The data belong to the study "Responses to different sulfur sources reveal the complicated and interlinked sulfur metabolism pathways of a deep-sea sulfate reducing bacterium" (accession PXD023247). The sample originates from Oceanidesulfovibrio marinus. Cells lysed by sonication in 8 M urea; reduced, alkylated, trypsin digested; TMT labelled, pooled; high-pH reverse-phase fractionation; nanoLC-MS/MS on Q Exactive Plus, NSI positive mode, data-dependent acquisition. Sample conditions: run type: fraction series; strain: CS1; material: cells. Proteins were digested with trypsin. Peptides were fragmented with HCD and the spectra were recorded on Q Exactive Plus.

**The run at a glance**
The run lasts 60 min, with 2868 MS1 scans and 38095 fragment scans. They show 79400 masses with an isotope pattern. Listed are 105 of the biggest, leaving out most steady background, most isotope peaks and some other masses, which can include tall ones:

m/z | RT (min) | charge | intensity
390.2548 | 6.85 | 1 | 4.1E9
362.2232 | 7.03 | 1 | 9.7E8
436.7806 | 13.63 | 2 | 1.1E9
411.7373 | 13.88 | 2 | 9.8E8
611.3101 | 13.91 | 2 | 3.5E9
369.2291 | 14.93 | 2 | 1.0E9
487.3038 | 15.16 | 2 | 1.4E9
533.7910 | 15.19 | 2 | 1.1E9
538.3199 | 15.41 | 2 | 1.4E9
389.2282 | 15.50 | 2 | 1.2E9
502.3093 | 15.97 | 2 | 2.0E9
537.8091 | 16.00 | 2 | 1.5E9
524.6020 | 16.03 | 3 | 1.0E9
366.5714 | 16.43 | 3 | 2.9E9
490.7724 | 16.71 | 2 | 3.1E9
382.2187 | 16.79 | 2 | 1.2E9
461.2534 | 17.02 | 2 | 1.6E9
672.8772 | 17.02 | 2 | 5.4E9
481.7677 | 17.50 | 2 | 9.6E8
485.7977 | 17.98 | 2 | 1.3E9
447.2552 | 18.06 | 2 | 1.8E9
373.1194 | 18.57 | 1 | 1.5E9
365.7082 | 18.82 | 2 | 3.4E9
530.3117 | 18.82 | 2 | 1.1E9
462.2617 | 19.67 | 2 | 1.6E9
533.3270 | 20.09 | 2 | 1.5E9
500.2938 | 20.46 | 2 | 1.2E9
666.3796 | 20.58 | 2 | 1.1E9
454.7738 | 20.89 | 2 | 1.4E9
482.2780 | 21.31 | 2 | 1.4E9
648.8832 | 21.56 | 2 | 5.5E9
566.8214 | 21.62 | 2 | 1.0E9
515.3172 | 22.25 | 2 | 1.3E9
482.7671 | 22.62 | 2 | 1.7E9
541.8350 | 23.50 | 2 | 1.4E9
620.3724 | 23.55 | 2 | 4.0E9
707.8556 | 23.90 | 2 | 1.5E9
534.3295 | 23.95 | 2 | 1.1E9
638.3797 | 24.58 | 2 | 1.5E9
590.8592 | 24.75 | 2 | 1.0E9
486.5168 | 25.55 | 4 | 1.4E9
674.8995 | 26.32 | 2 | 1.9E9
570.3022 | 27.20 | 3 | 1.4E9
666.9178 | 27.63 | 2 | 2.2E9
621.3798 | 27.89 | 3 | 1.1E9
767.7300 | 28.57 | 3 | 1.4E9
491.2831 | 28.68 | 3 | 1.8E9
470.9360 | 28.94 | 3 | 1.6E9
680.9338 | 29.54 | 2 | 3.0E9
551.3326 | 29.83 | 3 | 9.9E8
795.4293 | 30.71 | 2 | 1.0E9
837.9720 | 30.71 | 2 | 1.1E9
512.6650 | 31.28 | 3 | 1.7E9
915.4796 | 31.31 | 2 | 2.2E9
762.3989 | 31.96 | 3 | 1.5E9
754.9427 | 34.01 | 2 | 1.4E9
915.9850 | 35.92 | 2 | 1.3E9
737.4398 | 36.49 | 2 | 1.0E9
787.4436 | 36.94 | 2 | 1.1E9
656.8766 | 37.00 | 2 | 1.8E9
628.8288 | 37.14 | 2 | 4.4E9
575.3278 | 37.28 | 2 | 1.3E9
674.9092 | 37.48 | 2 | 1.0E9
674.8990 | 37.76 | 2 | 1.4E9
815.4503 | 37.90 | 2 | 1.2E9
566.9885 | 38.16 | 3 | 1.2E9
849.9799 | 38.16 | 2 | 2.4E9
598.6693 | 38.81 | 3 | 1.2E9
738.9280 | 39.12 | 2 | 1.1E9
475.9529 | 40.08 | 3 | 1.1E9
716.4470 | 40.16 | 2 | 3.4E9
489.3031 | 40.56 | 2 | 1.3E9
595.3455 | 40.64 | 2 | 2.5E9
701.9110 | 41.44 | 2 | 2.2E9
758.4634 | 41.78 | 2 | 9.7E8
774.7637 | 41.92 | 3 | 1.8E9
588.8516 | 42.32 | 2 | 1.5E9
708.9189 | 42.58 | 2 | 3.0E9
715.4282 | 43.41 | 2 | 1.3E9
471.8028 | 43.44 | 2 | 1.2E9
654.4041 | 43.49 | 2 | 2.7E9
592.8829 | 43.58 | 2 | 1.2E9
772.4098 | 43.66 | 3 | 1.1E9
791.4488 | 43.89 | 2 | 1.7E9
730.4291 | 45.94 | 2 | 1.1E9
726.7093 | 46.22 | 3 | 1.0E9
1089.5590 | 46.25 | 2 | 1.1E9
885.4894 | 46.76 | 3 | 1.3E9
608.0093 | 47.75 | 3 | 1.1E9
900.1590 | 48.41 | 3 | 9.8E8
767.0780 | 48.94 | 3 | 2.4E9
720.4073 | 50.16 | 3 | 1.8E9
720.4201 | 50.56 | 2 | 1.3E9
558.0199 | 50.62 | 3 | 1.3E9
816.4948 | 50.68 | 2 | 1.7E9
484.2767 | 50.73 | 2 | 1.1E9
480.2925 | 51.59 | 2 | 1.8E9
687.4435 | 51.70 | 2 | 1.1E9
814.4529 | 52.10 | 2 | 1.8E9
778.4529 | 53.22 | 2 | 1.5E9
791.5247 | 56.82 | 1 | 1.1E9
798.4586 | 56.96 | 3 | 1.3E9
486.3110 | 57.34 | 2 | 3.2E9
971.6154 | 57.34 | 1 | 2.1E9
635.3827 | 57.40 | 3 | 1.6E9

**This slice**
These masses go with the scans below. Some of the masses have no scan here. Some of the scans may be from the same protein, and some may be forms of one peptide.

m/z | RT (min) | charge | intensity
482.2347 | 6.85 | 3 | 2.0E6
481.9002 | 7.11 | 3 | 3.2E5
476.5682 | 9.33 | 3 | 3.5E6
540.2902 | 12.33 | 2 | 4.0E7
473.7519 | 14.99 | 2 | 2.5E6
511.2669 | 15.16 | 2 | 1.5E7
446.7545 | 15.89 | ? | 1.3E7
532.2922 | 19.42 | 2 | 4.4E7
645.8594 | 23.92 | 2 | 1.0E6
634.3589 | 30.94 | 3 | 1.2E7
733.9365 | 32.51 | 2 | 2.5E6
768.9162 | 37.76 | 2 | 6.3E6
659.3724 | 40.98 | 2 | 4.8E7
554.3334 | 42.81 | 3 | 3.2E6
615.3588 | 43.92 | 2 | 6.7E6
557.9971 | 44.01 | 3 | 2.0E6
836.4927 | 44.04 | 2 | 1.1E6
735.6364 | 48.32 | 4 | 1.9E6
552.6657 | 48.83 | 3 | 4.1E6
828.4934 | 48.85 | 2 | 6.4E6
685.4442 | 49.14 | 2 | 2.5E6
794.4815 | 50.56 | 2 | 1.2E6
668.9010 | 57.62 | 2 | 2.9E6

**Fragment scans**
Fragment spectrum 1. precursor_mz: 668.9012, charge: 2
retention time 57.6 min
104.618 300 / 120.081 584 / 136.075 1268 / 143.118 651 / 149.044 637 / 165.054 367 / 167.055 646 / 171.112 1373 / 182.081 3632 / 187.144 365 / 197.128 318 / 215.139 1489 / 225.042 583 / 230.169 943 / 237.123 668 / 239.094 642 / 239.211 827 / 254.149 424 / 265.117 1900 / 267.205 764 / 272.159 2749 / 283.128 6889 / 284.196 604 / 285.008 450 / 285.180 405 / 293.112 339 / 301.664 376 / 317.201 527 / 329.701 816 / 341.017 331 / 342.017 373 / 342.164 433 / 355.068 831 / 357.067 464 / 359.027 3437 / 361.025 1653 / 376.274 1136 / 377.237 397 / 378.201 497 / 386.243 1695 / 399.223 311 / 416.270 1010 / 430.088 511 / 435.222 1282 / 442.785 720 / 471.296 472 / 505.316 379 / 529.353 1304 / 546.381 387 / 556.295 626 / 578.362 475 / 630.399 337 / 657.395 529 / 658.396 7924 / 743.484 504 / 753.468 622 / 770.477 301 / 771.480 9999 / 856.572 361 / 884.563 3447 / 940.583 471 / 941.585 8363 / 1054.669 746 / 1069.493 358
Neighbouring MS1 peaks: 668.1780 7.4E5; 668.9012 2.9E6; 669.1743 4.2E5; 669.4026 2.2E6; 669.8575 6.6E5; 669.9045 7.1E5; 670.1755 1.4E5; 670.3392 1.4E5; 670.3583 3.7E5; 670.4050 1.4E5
Peak labels:
- immonium Y, 136.075
- internal IG-28, 143.118
- internal IG, 171.112
- y1, 182.081
- internal LT-28, 187.144
- internal LT-18, 197.128
- internal LT, 215.139
- cleaved tag, 230.169
- internal GLT-18, 254.149
- y2-18, 265.117
- internal GLT, 272.159
- y2, 283.128
- internal LIG, 284.196
- b1, 317.201
- y3-18, 378.201
- b2, 416.270
- y4-18, 435.222
- b3, 529.353
- a4, 630.399
- b4, 658.396
- a5, 743.484
- b5-18, 753.468
- b5, 771.480
- a6, 856.572
- b6, 884.563
- b7, 941.585
- b8, 1054.669
Proposed peptide: [TMT6plex]-SVLELIGLTY (99%)

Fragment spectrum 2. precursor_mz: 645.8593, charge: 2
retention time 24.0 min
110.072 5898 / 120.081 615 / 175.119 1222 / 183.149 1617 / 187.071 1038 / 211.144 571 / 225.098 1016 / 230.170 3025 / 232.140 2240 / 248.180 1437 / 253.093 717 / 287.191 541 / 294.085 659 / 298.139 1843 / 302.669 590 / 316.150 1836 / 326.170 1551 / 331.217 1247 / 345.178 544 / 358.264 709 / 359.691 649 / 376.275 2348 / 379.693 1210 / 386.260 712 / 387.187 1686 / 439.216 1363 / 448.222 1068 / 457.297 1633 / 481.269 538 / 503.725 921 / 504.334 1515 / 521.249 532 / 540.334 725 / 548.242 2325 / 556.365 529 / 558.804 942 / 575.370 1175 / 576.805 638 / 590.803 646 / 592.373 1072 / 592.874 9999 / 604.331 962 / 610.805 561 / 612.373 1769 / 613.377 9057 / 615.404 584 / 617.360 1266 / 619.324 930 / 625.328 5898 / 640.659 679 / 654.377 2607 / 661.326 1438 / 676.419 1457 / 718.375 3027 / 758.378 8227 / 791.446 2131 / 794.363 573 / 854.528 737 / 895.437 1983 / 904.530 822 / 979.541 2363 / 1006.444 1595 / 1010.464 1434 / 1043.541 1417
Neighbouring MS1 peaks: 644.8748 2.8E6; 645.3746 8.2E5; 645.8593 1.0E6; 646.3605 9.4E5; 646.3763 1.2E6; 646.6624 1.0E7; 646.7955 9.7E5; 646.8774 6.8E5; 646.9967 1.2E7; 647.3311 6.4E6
Peak labels:
- cleaved tag, 230.170
- b3-18, 298.139
- b3, 316.150
- y1-18, 358.264
- y1, 376.275
- b4, 387.187
- y2, 504.334
- y3, 575.370
- y4, 676.419
- y5, 791.446
- y6, 904.530
Proposed peptide: DSLALDTAQK[TMT6plex] (90%)

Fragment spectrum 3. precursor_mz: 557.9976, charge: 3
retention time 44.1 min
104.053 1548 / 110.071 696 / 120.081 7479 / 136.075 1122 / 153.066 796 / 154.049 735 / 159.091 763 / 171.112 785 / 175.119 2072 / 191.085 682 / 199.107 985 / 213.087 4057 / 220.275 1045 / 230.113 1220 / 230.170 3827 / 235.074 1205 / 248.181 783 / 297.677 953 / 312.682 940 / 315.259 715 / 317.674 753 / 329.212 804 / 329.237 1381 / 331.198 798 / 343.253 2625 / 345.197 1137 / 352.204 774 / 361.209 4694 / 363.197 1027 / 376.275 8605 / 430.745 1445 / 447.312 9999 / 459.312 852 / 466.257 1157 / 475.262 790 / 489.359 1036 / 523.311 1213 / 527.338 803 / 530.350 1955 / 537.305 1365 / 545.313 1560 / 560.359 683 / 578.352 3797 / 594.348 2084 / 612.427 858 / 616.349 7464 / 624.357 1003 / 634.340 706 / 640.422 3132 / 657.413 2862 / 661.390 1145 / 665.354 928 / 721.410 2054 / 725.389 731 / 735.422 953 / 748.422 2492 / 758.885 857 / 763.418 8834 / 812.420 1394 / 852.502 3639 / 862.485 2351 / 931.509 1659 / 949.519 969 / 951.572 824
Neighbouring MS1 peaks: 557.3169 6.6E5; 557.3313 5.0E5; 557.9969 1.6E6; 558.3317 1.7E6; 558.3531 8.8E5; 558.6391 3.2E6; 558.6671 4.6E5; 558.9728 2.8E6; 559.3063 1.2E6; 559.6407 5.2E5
Peak labels:
- immonium M, 104.053
- cleaved tag, 230.170
- y3^2, 312.682
- a1, 315.259
- y4-64^2, 329.212
- b1, 343.253
- y4-18^2, 352.204
- y4^2, 361.209
- y1, 376.275
- y2-64, 459.312
- y2, 523.311
- b3, 527.338
- y3-64, 560.359
- a4, 612.427
- y3, 624.357
- b4, 640.422
- y4-64, 657.413
- y4, 721.410
- b6, 852.502
- b7, 951.572
Proposed peptide: [TMT6plex]-IPSLPDVPTM[Oxidation]K[TMT6plex] (99%)
Probable second peptide in the scan: [TMT6plex]-VSEAFVSMM[Oxidation]AK[TMT6plex], charge 3, m/z 558.64; its peaks: y2 447.312, b3 545.313, y3 594.348, b4 616.349, y4 725.389, b5 763.418, y5 812.420, b6 862.485, b7 949.519

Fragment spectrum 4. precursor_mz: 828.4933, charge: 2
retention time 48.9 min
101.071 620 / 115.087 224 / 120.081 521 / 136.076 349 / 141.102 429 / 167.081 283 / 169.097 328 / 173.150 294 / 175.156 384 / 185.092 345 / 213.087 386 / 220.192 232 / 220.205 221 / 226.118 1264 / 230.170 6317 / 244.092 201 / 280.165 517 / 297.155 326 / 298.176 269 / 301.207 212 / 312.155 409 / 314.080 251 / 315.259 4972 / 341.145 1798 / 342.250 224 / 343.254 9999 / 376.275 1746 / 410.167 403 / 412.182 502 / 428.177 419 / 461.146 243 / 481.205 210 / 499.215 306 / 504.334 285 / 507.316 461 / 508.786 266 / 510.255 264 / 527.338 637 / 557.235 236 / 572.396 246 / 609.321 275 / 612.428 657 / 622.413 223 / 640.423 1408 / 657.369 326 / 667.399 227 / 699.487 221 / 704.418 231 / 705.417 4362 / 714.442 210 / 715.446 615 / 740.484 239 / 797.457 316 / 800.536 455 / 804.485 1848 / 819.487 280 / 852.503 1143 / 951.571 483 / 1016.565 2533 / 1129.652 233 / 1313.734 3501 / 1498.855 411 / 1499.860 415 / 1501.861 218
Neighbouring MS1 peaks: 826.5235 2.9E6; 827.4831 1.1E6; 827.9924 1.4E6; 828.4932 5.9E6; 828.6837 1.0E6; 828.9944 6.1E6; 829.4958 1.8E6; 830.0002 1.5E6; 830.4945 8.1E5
Relative to scan 3, this peptide measures about 16.00 Da lighter. Recurring here: that scan's b1, b3, b4, b6, b7 and y1. Shifted by that mass: that scan's y2 to 507.316, y4 to 705.417.
Peak labels:
- internal PS-18, 167.081
- internal PS, 185.092
- internal PD, 213.087
- cleaved tag, 230.170
- internal PSL-18, 280.165
- internal PSL, 298.176
- internal PDV, 312.155
- a1, 315.259
- b1, 343.254
- y1, 376.275
- y2, 507.316
- y7^2, 508.786
- internal PSLPD, 510.255
- b3, 527.338
- internal PSLPDV, 609.321
- a4, 612.428
- b4-18, 622.413
- b4, 640.423
- y10^2, 657.369
- y4, 705.417
- y5, 804.485
- p-18^2, 819.487
- b6, 852.503
- b7, 951.571
- y7, 1016.565
- y8, 1129.652
- y10, 1313.734
Proposed peptide: [TMT6plex]-IPSLPDVPTMK[TMT6plex] (99%)

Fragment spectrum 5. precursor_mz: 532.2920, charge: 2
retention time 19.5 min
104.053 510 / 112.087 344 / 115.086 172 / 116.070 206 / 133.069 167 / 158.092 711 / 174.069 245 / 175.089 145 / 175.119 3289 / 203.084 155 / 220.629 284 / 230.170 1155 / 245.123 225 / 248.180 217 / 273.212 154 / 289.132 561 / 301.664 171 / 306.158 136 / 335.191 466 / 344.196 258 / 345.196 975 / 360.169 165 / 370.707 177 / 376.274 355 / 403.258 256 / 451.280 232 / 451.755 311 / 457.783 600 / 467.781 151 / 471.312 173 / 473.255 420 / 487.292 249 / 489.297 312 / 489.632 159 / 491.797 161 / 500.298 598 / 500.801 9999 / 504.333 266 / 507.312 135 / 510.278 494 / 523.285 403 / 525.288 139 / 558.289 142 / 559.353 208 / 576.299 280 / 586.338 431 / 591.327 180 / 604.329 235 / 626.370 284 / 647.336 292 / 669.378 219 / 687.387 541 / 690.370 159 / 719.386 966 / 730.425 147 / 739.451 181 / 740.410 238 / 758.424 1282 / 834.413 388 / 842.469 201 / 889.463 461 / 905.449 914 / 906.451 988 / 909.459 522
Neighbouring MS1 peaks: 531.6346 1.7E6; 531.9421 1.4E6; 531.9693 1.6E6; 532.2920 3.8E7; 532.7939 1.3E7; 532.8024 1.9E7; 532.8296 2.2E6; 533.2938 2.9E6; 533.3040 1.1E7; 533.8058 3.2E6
Peak labels:
- immonium M, 104.053
- immonium R-17, 112.087
- y1-17, 158.092
- y1, 175.119
- cleaved tag, 230.170
- y2-17, 289.132
- y2, 306.158
- b1, 345.196
- y3-17, 360.169
- b2, 473.255
- p-18^2, 523.285
- b3, 586.338
- y5, 591.327
- b4-18, 669.378
- b4, 687.387
- y6, 719.386
- a5, 730.425
- b5-18, 740.410
- b5, 758.424
- b6, 889.463
Proposed peptide: [TMT6plex]-DQLTAMR (99%)

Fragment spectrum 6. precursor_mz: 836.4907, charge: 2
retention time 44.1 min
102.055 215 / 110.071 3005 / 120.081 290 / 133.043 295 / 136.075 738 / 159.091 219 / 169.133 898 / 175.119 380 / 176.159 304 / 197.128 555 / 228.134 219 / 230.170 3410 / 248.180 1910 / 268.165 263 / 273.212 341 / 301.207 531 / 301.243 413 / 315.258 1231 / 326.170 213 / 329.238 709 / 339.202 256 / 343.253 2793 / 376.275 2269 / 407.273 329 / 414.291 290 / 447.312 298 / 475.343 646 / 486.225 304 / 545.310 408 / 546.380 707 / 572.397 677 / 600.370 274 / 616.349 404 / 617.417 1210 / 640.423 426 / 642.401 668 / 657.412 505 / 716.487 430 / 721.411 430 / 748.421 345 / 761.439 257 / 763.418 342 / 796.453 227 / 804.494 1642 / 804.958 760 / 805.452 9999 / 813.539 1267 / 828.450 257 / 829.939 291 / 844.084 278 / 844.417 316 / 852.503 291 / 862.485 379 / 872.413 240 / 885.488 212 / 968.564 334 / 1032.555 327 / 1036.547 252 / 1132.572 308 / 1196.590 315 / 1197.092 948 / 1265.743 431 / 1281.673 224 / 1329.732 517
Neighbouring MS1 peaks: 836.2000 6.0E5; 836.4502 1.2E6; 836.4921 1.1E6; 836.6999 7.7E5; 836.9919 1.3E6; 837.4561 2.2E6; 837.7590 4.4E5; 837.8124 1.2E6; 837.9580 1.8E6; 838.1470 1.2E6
Same neutral mass as scan 3, at another charge and at about the same time. Recurring here: that scan's b1, b4, b6, y1 and y4.
Peak labels:
- cleaved tag, 230.170
- a1, 315.258
- b1, 343.253
- y1, 376.275
- b4, 640.423
- y4-64, 657.412
- y4, 721.411
- p-64^2, 804.494
- b6, 852.503
- y7-64, 968.564
- y7, 1032.555
- y10, 1329.732
Proposed peptide: [TMT6plex]-IPSLPDVPTM[Oxidation]K[TMT6plex] (98%)
Probable second peptide in the scan: [TMT6plex]-VSEAFVSM[Oxidation]MAK[TMT6plex], charge 2, m/z 837.46; its peaks: y2 447.312, b3 545.310, b4 616.349, b5 763.418, b6 862.485

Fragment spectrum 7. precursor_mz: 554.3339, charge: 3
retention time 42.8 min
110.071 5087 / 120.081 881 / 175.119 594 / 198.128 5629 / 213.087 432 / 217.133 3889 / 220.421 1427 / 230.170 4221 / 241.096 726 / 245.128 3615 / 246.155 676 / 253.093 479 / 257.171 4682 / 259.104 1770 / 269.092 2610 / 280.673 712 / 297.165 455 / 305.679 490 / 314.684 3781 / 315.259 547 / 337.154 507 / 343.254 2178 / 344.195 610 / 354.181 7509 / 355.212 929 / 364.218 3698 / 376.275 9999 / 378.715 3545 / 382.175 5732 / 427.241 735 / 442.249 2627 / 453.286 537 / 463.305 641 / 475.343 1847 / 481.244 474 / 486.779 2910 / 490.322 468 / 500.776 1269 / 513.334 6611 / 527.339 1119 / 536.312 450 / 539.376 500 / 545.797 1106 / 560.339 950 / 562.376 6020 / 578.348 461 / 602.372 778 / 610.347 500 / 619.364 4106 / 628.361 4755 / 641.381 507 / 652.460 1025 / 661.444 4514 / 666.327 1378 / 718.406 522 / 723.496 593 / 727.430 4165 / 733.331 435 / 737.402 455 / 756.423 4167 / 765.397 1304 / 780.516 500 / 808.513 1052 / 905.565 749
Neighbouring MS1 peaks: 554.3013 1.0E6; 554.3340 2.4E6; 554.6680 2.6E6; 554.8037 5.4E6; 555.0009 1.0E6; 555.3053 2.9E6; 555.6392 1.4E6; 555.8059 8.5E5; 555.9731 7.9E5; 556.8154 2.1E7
Peak labels:
- immonium H, 110.071
- immonium F, 120.081
- cleaved tag, 230.170
- a1, 315.259
- b1, 343.254
- internal PFV, 344.195
- y1, 376.275
- b4^2, 378.715
- b5^2, 427.241
- y6^2, 453.286
- y2, 475.343
- b2, 490.322
- b6^2, 500.776
- y3, 562.376
- b3, 619.364
- y4, 661.444
- b4, 756.423
- y5, 808.513
- y6, 905.565
Proposed peptide: [TMT6plex]-LFEHPFVSVK[TMT6plex] (99%)

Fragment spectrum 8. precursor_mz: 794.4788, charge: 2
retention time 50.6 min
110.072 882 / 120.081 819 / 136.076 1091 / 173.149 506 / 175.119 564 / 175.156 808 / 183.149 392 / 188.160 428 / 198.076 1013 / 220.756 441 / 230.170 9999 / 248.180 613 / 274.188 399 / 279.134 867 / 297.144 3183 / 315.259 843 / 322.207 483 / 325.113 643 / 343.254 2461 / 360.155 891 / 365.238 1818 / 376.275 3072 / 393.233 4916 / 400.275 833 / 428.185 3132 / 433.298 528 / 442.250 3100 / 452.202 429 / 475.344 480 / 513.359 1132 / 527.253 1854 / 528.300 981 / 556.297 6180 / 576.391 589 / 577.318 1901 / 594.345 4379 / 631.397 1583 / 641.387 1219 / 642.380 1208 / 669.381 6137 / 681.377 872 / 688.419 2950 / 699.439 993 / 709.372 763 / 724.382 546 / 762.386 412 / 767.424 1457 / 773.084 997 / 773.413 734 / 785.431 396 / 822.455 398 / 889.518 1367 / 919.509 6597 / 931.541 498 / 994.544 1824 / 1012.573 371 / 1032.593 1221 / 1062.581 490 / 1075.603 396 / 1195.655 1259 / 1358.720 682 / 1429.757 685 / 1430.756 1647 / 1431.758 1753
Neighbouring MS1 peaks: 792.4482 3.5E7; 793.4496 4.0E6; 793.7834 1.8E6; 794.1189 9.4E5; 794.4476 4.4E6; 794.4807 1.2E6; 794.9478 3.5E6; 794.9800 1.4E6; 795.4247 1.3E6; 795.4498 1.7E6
Peak labels: nothing assigned
Proposed peptide: no peptide assigned

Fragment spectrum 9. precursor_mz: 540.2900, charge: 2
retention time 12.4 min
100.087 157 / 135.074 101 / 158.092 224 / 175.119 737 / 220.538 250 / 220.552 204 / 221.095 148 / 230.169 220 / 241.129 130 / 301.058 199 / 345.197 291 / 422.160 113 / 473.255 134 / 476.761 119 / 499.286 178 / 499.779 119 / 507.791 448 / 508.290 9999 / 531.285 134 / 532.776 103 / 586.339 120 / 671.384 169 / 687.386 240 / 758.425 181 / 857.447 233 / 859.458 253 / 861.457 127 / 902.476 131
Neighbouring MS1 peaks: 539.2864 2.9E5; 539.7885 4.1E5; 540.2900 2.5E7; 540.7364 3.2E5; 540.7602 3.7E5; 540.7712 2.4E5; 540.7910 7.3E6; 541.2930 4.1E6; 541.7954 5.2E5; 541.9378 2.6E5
Against scan 5, the neutral mass is about 16.00 Da heavier. Recurring here: scan 5's b1, b2, b3, b4, b5 and y1.
Peak labels:
- y1-17, 158.092
- y1, 175.119
- cleaved tag, 230.169
- b1, 345.197
- b2, 473.255
- p-64^2, 508.290
- p-18^2, 531.285
- b3, 586.339
- y6-64, 671.384
- b4, 687.386
- b5, 758.425
Proposed peptide: [TMT6plex]-DQLTAM[Oxidation]R (90%)

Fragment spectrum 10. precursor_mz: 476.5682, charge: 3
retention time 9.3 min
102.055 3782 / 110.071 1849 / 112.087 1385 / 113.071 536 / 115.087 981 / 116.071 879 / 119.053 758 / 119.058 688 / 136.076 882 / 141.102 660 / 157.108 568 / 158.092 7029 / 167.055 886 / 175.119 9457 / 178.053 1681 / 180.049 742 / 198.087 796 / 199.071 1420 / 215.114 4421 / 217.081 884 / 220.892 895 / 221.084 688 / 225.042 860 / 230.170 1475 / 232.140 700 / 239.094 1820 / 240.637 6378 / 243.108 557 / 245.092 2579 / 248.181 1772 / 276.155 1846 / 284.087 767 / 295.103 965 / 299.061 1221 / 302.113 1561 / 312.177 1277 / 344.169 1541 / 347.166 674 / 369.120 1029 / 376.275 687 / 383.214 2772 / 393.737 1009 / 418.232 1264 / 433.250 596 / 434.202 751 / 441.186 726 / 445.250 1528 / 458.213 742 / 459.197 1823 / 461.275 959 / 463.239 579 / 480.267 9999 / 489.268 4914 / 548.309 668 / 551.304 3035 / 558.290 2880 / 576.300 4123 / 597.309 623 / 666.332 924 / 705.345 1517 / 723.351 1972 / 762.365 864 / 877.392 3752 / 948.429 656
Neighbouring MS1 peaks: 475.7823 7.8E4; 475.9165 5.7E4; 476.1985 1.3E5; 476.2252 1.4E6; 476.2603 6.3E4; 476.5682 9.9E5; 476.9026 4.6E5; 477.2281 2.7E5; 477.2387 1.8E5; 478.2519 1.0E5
Peak labels:
- immonium E, 102.055
- immonium H, 110.071
- immonium R-17, 112.087
- y1-18, 157.108
- y1-17, 158.092
- y1, 175.119
- internal SE-18, 199.071
- internal SE, 217.081
- cleaved tag, 230.170
- y4^2, 240.637
- y5^2, 276.155
- y2, 312.177
- y3, 383.214
- b2, 418.232
- a3, 461.275
- y4-17, 463.239
- y4, 480.267
- b3, 489.268
- a4, 548.309
- y5, 551.304
- b4-18, 558.290
- b4, 576.300
- y6, 666.332
- b5, 705.345
- y7, 723.351
- b6, 762.365
- b7, 877.392
- b8, 948.429
Proposed peptide: [TMT6plex]-MGASEGDAPAHR (99%)

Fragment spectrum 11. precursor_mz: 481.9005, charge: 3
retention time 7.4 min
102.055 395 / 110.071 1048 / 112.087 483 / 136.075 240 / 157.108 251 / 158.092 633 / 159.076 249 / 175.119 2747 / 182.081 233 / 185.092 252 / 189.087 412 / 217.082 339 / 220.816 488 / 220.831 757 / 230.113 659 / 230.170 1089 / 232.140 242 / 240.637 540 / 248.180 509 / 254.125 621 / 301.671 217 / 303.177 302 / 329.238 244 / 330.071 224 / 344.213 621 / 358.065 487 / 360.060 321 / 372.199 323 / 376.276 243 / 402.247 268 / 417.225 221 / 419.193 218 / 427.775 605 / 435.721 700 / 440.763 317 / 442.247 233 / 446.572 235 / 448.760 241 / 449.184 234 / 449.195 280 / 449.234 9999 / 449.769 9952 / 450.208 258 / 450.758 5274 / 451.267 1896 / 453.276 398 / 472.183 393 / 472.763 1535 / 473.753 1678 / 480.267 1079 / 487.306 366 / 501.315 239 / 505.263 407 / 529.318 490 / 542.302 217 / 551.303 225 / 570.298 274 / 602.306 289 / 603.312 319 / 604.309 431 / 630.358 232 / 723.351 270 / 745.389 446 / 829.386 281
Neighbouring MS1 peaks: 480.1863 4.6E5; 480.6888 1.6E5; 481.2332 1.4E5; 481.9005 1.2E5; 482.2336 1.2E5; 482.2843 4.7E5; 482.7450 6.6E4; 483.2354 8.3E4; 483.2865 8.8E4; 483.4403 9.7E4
Compared with scan 10, the neutral mass is about 16.00 Da heavier. Shared peaks include that scan's y1, y4, y4^2, y5 and y7. Shifted by that mass: that scan's b3 to 505.263.
Peak labels:
- immonium E, 102.055
- immonium H, 110.071
- immonium R-17, 112.087
- y1-18, 157.108
- y1-17, 158.092
- y1, 175.119
- cleaved tag, 230.170
- y4^2, 240.637
- y4, 480.267
- b3, 505.263
- y5, 551.303
- y7, 723.351
- b7-64, 829.386
Proposed peptide: [TMT6plex]-M[Oxidation]GASEGDAPAHR (90%)

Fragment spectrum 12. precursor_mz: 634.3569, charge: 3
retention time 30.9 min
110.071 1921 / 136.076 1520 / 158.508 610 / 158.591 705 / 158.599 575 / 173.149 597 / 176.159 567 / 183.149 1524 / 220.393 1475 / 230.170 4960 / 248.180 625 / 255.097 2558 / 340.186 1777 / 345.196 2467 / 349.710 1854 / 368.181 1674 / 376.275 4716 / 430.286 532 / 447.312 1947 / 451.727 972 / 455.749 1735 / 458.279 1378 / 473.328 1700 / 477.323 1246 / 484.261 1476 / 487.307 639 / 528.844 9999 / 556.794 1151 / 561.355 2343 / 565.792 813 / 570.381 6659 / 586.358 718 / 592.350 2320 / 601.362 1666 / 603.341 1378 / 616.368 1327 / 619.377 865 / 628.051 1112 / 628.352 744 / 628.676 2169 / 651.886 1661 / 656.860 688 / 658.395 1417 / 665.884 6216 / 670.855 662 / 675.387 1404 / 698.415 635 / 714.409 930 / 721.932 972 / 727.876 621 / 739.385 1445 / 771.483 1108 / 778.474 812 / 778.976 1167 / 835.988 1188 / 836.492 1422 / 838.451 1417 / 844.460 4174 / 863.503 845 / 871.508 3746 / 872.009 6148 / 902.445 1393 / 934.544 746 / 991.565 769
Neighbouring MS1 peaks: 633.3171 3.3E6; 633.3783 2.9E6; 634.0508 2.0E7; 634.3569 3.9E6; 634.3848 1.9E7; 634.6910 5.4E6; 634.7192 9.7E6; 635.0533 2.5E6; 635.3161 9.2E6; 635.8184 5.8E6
Peak labels:
- immonium H, 110.071
- immonium Y, 136.076
- cleaved tag, 230.170
- y4^2, 349.710
- y1, 376.275
- a2, 430.286
- y2, 447.312
- y6^2, 455.749
- b2, 458.279
- y7^2, 484.261
- y3, 561.355
- y8^2, 565.792
- p-18^3, 628.352
- p-17^3, 628.676
- b4, 658.395
- b10^2, 670.855
- y4, 698.415
- b11^2, 727.876
- b5, 771.483
- b6, 934.544
- b7, 991.565
Proposed peptide: [TMT6plex]-EVISIYGPDHNAK[TMT6plex] (99%)

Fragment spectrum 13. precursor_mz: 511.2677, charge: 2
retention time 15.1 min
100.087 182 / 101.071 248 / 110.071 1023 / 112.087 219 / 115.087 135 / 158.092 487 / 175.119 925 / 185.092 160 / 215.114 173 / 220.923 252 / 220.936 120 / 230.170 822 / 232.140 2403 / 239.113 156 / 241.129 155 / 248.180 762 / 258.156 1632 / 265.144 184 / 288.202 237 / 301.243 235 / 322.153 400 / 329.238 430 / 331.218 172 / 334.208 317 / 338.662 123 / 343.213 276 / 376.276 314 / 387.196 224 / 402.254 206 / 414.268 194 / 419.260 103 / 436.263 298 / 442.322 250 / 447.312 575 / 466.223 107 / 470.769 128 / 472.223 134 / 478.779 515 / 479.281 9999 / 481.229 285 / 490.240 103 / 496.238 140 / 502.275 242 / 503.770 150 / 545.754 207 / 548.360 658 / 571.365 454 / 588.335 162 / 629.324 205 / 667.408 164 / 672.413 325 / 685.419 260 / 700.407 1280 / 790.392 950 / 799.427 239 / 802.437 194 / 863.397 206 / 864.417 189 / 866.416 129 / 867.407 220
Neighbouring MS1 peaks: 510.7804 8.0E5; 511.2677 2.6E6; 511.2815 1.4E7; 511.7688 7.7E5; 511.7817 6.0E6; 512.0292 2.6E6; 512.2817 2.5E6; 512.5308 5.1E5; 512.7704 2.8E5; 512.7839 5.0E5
Peak labels:
- immonium R-17, 112.087
- y1-17, 158.092
- y1, 175.119
- y2-17, 215.114
- cleaved tag, 230.170
- y2, 232.140
- b1, 331.218
- b2, 402.254
- b3, 588.335
- b5, 790.392
Proposed peptide: [TMT6plex]-TAWSDGR (50%)

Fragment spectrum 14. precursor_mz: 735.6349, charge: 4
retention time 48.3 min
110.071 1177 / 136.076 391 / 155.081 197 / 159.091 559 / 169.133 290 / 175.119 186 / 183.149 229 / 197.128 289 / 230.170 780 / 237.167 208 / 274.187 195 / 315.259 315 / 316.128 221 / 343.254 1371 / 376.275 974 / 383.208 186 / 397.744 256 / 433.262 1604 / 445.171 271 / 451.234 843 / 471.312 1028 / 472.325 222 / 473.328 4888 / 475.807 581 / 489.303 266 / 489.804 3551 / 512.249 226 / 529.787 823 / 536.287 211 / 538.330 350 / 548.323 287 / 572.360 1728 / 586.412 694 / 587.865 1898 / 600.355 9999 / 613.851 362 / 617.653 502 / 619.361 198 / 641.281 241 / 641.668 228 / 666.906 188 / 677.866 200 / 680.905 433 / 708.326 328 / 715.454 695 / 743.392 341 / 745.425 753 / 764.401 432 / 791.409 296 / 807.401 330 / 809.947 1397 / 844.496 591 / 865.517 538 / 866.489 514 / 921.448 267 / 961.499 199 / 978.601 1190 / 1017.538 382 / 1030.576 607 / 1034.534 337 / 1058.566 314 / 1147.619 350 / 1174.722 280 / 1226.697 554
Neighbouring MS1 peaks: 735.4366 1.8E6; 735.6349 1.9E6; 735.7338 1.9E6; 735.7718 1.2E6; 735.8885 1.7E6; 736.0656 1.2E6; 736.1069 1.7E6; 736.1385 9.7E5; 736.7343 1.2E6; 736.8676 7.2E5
Peak labels:
- immonium H, 110.071
- immonium Y, 136.076
- y1, 175.119
- cleaved tag, 230.170
- y2, 274.187
- b5^2, 451.234
- b7^2, 536.287
- b14^3, 617.653
- b11^2, 743.392
- b4, 764.401
- y7, 807.401
- b15^2, 961.499
- y9, 1017.538
Proposed peptide: [TMT6plex]-EYLEHLGLTEAHLDAPIVSSMEVR with an M+1 precursor (90%)

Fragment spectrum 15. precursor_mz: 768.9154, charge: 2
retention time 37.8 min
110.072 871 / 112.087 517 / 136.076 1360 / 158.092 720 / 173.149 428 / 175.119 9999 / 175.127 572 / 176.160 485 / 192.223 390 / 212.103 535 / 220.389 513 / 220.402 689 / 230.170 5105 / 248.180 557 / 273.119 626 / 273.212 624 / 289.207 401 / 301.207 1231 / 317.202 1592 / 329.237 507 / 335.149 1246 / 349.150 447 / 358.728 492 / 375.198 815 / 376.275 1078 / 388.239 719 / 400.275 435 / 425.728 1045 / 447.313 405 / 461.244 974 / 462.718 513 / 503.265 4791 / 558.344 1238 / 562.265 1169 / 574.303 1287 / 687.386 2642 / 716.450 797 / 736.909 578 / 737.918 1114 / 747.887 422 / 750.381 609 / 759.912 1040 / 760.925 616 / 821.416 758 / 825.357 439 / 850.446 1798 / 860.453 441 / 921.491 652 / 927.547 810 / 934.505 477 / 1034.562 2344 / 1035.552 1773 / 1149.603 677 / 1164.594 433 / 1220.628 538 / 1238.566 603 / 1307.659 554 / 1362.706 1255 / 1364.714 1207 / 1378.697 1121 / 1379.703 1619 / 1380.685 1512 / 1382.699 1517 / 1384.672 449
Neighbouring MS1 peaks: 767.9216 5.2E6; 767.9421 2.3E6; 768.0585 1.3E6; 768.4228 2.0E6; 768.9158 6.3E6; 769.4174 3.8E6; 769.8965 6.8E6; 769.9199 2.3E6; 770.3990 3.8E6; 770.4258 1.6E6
Peak labels:
- immonium R-17, 112.087
- immonium Y, 136.076
- y1-17, 158.092
- y1, 175.119
- cleaved tag, 230.170
- y2-17, 273.119
- a1, 289.207
- b1, 317.202
- internal YAN, 349.150
- b2, 388.239
- y7^2, 425.728
- b3, 503.265
- b4, 574.303
- b5, 687.386
- p-18^2, 759.912
- b6, 850.446
- b7, 921.491
- y9, 1034.562
- y11, 1220.628
- b11, 1362.706
Proposed peptide: [TMT6plex]-SADAIYANLVDR (99%)
Probable second peptide in the scan: [TMT6plex]-AC[Carbamidomethyl]FAAALTEAER, charge 2, m/z 769.90; its peaks: y3 375.198, b5 750.381, b6 821.416, y8 860.453, b7 934.505, b8 1035.552, b9 1164.594

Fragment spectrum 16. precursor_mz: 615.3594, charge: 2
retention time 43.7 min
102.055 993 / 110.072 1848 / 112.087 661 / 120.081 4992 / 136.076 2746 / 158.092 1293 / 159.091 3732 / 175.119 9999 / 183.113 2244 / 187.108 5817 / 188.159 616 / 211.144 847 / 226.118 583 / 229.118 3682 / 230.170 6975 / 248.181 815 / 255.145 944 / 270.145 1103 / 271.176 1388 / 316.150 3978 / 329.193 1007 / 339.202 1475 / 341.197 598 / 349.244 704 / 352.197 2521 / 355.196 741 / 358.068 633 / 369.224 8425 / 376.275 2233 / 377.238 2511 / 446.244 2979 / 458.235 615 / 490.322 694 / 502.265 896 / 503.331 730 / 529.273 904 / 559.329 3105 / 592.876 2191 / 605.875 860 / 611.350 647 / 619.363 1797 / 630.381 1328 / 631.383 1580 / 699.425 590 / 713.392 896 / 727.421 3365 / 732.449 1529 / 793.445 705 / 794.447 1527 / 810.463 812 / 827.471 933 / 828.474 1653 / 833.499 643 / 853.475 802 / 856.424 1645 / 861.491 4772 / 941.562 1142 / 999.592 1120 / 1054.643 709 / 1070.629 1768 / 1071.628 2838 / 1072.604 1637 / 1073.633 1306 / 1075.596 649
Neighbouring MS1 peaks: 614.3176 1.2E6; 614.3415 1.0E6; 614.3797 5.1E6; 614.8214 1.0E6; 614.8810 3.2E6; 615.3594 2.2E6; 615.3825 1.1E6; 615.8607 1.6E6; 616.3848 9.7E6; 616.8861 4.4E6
Peak labels:
- immonium E, 102.055
- immonium R-17, 112.087
- immonium F, 120.081
- y1-17, 158.092
- y1, 175.119
- cleaved tag, 230.170
- y2-17, 255.145
- a1, 349.244
- y3-17, 352.197
- y3, 369.224
- b1, 377.238
- b2, 490.322
- y5, 611.350
- b3, 619.363
- b4, 732.449
- a5, 833.499
- y7, 853.475
- b5, 861.491
Proposed peptide: [TMT6plex]-FLELEPPR (99%)
Probable second peptide in the scan: [TMT6plex]-LEGPDDFEALAEGPR, charge 3, m/z 615.65; its peaks: y3 329.193, y4 458.235, y5 529.273, y7 713.392, b6 856.424

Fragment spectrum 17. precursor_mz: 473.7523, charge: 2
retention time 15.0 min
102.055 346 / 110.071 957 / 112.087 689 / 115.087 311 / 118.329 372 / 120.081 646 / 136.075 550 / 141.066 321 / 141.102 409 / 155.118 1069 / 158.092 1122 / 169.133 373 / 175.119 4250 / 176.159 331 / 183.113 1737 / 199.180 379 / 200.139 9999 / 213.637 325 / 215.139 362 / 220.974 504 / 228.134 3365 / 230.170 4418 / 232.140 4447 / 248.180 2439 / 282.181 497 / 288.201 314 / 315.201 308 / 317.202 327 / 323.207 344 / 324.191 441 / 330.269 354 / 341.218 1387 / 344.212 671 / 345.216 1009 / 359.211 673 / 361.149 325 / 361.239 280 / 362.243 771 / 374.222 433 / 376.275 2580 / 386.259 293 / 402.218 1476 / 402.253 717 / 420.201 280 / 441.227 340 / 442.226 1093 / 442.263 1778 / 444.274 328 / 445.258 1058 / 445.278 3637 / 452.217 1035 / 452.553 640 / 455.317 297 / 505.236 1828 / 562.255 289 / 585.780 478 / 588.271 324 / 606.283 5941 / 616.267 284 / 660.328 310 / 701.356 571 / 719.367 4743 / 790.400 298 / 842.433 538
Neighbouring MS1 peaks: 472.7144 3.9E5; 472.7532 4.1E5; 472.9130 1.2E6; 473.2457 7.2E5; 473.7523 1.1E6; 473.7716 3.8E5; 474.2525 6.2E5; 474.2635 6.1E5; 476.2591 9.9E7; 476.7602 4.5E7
Peak labels:
- immonium R-17, 112.087
- y1-17, 158.092
- y1, 175.119
- a2, 200.139
- internal LT, 215.139
- b2, 228.134
- y2, 232.140
- b3-18, 323.207
- b3-17, 324.191
- b3, 341.218
- b4, 442.263
- y5, 505.236
- y6-18, 588.271
- y6, 606.283
- y7-18, 701.356
- y7, 719.367
Proposed peptide: NLLTGTDGR (98%)

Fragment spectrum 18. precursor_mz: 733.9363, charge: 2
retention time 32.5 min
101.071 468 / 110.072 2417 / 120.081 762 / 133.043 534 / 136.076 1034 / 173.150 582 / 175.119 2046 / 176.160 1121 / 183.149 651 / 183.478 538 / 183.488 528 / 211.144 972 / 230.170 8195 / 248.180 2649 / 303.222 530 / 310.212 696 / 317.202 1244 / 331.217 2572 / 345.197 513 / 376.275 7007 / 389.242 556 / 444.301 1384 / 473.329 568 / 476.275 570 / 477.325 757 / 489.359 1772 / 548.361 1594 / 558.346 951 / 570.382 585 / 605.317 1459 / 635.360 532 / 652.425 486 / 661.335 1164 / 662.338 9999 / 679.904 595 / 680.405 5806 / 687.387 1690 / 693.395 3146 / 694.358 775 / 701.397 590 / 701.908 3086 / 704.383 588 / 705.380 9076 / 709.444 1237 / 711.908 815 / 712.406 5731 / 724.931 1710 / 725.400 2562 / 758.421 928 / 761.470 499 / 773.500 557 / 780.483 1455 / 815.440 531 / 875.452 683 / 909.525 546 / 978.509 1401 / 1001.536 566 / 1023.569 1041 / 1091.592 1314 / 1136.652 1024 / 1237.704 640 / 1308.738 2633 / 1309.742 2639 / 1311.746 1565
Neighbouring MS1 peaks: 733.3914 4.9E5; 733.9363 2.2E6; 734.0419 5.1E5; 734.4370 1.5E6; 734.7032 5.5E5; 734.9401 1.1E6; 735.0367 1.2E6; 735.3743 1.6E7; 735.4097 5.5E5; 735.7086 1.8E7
Peak labels:
- immonium Y, 136.076
- cleaved tag, 230.170
- a1, 303.222
- b1, 331.217
- y1, 376.275
- b2, 444.301
- y2, 489.359
- b3, 558.346
- y3, 652.425
- b4, 687.387
- y4, 709.444
- p-18^2, 724.931
- b5, 758.421
- y5, 780.483
- b6, 815.440
- y6, 909.525
- b7, 978.509
- y7, 1023.569
- b8, 1091.592
- y8, 1136.652
Proposed peptide: [TMT6plex]-TLNEAGYLK[TMT6plex] (99%)

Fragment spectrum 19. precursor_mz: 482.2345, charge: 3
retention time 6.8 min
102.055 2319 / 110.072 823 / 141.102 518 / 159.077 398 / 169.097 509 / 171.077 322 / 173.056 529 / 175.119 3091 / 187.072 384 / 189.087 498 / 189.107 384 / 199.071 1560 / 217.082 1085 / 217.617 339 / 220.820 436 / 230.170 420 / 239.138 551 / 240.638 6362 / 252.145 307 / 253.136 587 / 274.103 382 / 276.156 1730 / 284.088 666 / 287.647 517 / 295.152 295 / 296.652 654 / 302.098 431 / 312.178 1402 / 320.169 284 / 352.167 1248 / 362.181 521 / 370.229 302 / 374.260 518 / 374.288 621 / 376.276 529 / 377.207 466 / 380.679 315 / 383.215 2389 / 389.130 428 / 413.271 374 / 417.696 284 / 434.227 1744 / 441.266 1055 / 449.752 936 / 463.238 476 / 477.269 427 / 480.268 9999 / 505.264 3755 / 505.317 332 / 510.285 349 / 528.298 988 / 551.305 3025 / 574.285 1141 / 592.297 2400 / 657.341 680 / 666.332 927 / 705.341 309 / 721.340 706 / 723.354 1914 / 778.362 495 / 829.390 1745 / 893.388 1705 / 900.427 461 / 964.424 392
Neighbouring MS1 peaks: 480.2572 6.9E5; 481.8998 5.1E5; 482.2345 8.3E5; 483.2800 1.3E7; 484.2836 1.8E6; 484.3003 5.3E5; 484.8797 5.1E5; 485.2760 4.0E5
Peak labels:
- immonium E, 102.055
- immonium H, 110.072
- internal AP-28, 141.102
- internal AS, 159.077
- internal AP, 169.097
- internal GD, 173.056
- y1, 175.119
- internal EG, 187.072
- internal SE-28, 189.087
- internal SE-18, 199.071
- internal SE, 217.082
- cleaved tag, 230.170
- y4^2, 240.638
- internal SEG, 274.103
- y5^2, 276.156
- internal EGD-18, 284.088
- y2-17, 295.152
- internal EGD, 302.098
- y2, 312.178
- y7^2, 362.181
- b2-64, 370.229
- b1, 377.207
- y3, 383.215
- internal SEGD, 389.130
- y8-18^2, 417.696
- b2, 434.227
- b3-64, 441.266
- y4-17, 463.238
- a3, 477.269
- y4, 480.268
- b3, 505.264
- b4-64, 528.298
- y5, 551.305
- b4-18, 574.285
- b4, 592.297
- b5-64, 657.341
- y6, 666.332
- y7-18, 705.341
- b5, 721.340
- y7, 723.354
- b6, 778.362
- b7-64, 829.390
- b7, 893.388
- b8-64, 900.427
- b8, 964.424
Proposed peptide: [TMT6plex]-M[Oxidation]GASEGDAPAHR with an M+1 precursor (99%)

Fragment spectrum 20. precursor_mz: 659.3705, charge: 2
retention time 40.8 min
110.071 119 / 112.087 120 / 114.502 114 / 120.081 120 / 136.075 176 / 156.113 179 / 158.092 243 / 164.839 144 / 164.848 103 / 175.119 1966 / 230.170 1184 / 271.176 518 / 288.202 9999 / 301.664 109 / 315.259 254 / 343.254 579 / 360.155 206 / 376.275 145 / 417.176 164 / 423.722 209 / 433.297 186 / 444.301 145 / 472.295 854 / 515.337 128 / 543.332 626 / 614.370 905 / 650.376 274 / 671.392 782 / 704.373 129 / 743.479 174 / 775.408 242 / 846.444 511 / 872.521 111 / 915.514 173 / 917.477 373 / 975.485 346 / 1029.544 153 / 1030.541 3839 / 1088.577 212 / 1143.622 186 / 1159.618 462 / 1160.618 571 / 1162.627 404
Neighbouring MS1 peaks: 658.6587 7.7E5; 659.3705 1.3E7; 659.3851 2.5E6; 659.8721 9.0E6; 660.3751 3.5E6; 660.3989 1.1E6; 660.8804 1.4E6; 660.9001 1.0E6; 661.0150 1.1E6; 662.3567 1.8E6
Peak labels:
- immonium R-17, 112.087
- immonium F, 120.081
- y1-17, 158.092
- y1, 175.119
- cleaved tag, 230.170
- y2-17, 271.176
- y2, 288.202
- a1, 315.259
- b1, 343.254
- internal PFD, 360.155
- internal GPFD, 417.176
- y8^2, 423.722
- a2, 444.301
- b2, 472.295
- a3, 515.337
- b3, 543.332
- b4, 614.370
- b5, 671.392
- y6, 704.373
- y7, 775.408
- y8, 846.444
- b7, 915.514
- y9, 975.485
- b8, 1030.541
- b9, 1143.622
Proposed peptide: [TMT6plex]-LEAAGPFDIR (99%)

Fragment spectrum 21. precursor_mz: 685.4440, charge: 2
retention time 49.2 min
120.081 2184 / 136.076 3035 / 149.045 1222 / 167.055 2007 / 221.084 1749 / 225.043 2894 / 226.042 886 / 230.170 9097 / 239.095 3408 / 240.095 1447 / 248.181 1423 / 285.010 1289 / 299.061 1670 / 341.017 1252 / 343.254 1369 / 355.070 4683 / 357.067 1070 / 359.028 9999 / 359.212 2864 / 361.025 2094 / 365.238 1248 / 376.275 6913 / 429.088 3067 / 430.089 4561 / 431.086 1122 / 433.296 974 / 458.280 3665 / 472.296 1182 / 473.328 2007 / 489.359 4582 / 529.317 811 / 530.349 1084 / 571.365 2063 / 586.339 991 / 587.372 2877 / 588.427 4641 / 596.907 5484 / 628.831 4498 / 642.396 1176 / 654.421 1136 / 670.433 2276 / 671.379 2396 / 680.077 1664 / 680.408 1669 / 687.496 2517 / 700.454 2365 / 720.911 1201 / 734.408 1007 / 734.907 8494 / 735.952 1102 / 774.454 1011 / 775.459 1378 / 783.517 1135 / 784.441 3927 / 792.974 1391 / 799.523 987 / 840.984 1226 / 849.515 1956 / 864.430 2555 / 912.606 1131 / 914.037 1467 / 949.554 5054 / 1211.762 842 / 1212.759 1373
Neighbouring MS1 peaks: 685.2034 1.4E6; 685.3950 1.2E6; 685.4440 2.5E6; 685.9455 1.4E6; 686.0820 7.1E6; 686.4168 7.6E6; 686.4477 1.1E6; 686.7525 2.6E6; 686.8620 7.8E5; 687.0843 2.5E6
Peak labels:
- cleaved tag, 230.170
- b1, 343.254
- y1, 376.275
- b2, 458.280
- y2, 473.328
- y3, 530.349
- b3, 571.365
- y4, 587.372
- b4, 670.433
- y5, 700.454
- b5, 783.517
- y6, 799.523
- y7, 912.606
Proposed peptide: [TMT6plex]-LN[Deamidated]LVLGGPK[TMT6plex] (99%)

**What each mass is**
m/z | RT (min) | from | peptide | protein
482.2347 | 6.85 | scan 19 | [TMT6plex]-M[Oxidation]GASEGDAPAHR with an M+1 precursor | rsmH
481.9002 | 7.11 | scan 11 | [TMT6plex]-M[Oxidation]GASEGDAPAHR | rsmH
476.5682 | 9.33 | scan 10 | [TMT6plex]-MGASEGDAPAHR | rsmH
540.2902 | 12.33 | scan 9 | [TMT6plex]-DQLTAM[Oxidation]R | Glycosyltransferase family 2 protein (A0ABX6NDF1)
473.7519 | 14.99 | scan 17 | NLLTGTDGR | Glycosyltransferase family 2 protein (A0ABX6NDF1)
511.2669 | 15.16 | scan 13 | [TMT6plex]-TAWSDGR (only a guess) | Metallopeptidase domain-containing protein (A0ABX6NEG5), if the peptide is right
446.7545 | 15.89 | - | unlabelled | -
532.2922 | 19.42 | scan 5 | [TMT6plex]-DQLTAMR | Glycosyltransferase family 2 protein (A0ABX6NDF1)
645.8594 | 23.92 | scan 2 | DSLALDTAQK[TMT6plex] | rsmH
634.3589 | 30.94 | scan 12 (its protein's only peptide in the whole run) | [TMT6plex]-EVISIYGPDHNAK[TMT6plex] | Uncharacterized protein (A0ABX6NLU4) (rests on one peptide)
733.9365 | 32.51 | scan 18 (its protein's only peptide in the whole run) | [TMT6plex]-TLNEAGYLK[TMT6plex] | Rrf2 family transcriptional regulator (A0A6P1ZJP3) (rests on one peptide)
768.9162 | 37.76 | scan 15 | [TMT6plex]-SADAIYANLVDR | Metallopeptidase domain-containing protein (A0ABX6NEG5)
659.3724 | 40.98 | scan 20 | [TMT6plex]-LEAAGPFDIR | Glycosyltransferase family 2 protein (A0ABX6NDF1)
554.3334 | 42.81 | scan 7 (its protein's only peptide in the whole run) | [TMT6plex]-LFEHPFVSVK[TMT6plex] | Fic family protein (A0ABX6NI70) (rests on one peptide)
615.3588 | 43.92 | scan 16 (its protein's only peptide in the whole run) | [TMT6plex]-FLELEPPR | Adenosylcobinamide kinase (A0ABX6NJF1) (rests on one peptide)
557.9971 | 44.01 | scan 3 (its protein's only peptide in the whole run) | [TMT6plex]-IPSLPDVPTM[Oxidation]K[TMT6plex] | Tripartite tricarboxylate transporter substrate binding protein (A0A6P1ZLY0) (rests on one peptide)
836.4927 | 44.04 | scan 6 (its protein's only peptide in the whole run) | [TMT6plex]-IPSLPDVPTM[Oxidation]K[TMT6plex] | Tripartite tricarboxylate transporter substrate binding protein (A0A6P1ZLY0) (rests on one peptide)
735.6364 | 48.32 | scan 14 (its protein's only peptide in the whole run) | [TMT6plex]-EYLEHLGLTEAHLDAPIVSSMEVR with an M+1 precursor | DUF362 domain-containing protein (A0ABX6NE12) (rests on one peptide)
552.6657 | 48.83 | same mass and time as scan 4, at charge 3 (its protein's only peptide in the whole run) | [TMT6plex]-IPSLPDVPTMK[TMT6plex] | Tripartite tricarboxylate transporter substrate binding protein (A0A6P1ZLY0) (rests on one peptide)
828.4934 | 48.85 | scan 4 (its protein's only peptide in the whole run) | [TMT6plex]-IPSLPDVPTMK[TMT6plex] | Tripartite tricarboxylate transporter substrate binding protein (A0A6P1ZLY0) (rests on one peptide)
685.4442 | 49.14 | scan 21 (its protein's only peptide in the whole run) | [TMT6plex]-LN[Deamidated]LVLGGPK[TMT6plex] | Flagellar protein FliL (A0ABX6NM83) (rests on one peptide)
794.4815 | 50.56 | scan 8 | unlabelled | -
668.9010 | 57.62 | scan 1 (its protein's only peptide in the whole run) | [TMT6plex]-SVLELIGLTY | Glycosyl transferase family 1 (A0ABX6NM32) (rests on one peptide)

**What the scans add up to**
- Scans 2, 10, 11 and 19: 2 peptides of Ribosomal RNA small subunit methyltransferase H (rsmH, A0ABX6NKR9). These scans cover residues 68-77 and 141-152 of its 330 residues.
- Scans 5, 9, 17 and 20: 3 peptides of Glycosyltransferase family 2 protein (E8L03_01170, A0ABX6NDF1). These scans cover residues 23-31, 458-467 and 531-537 of its 563 residues.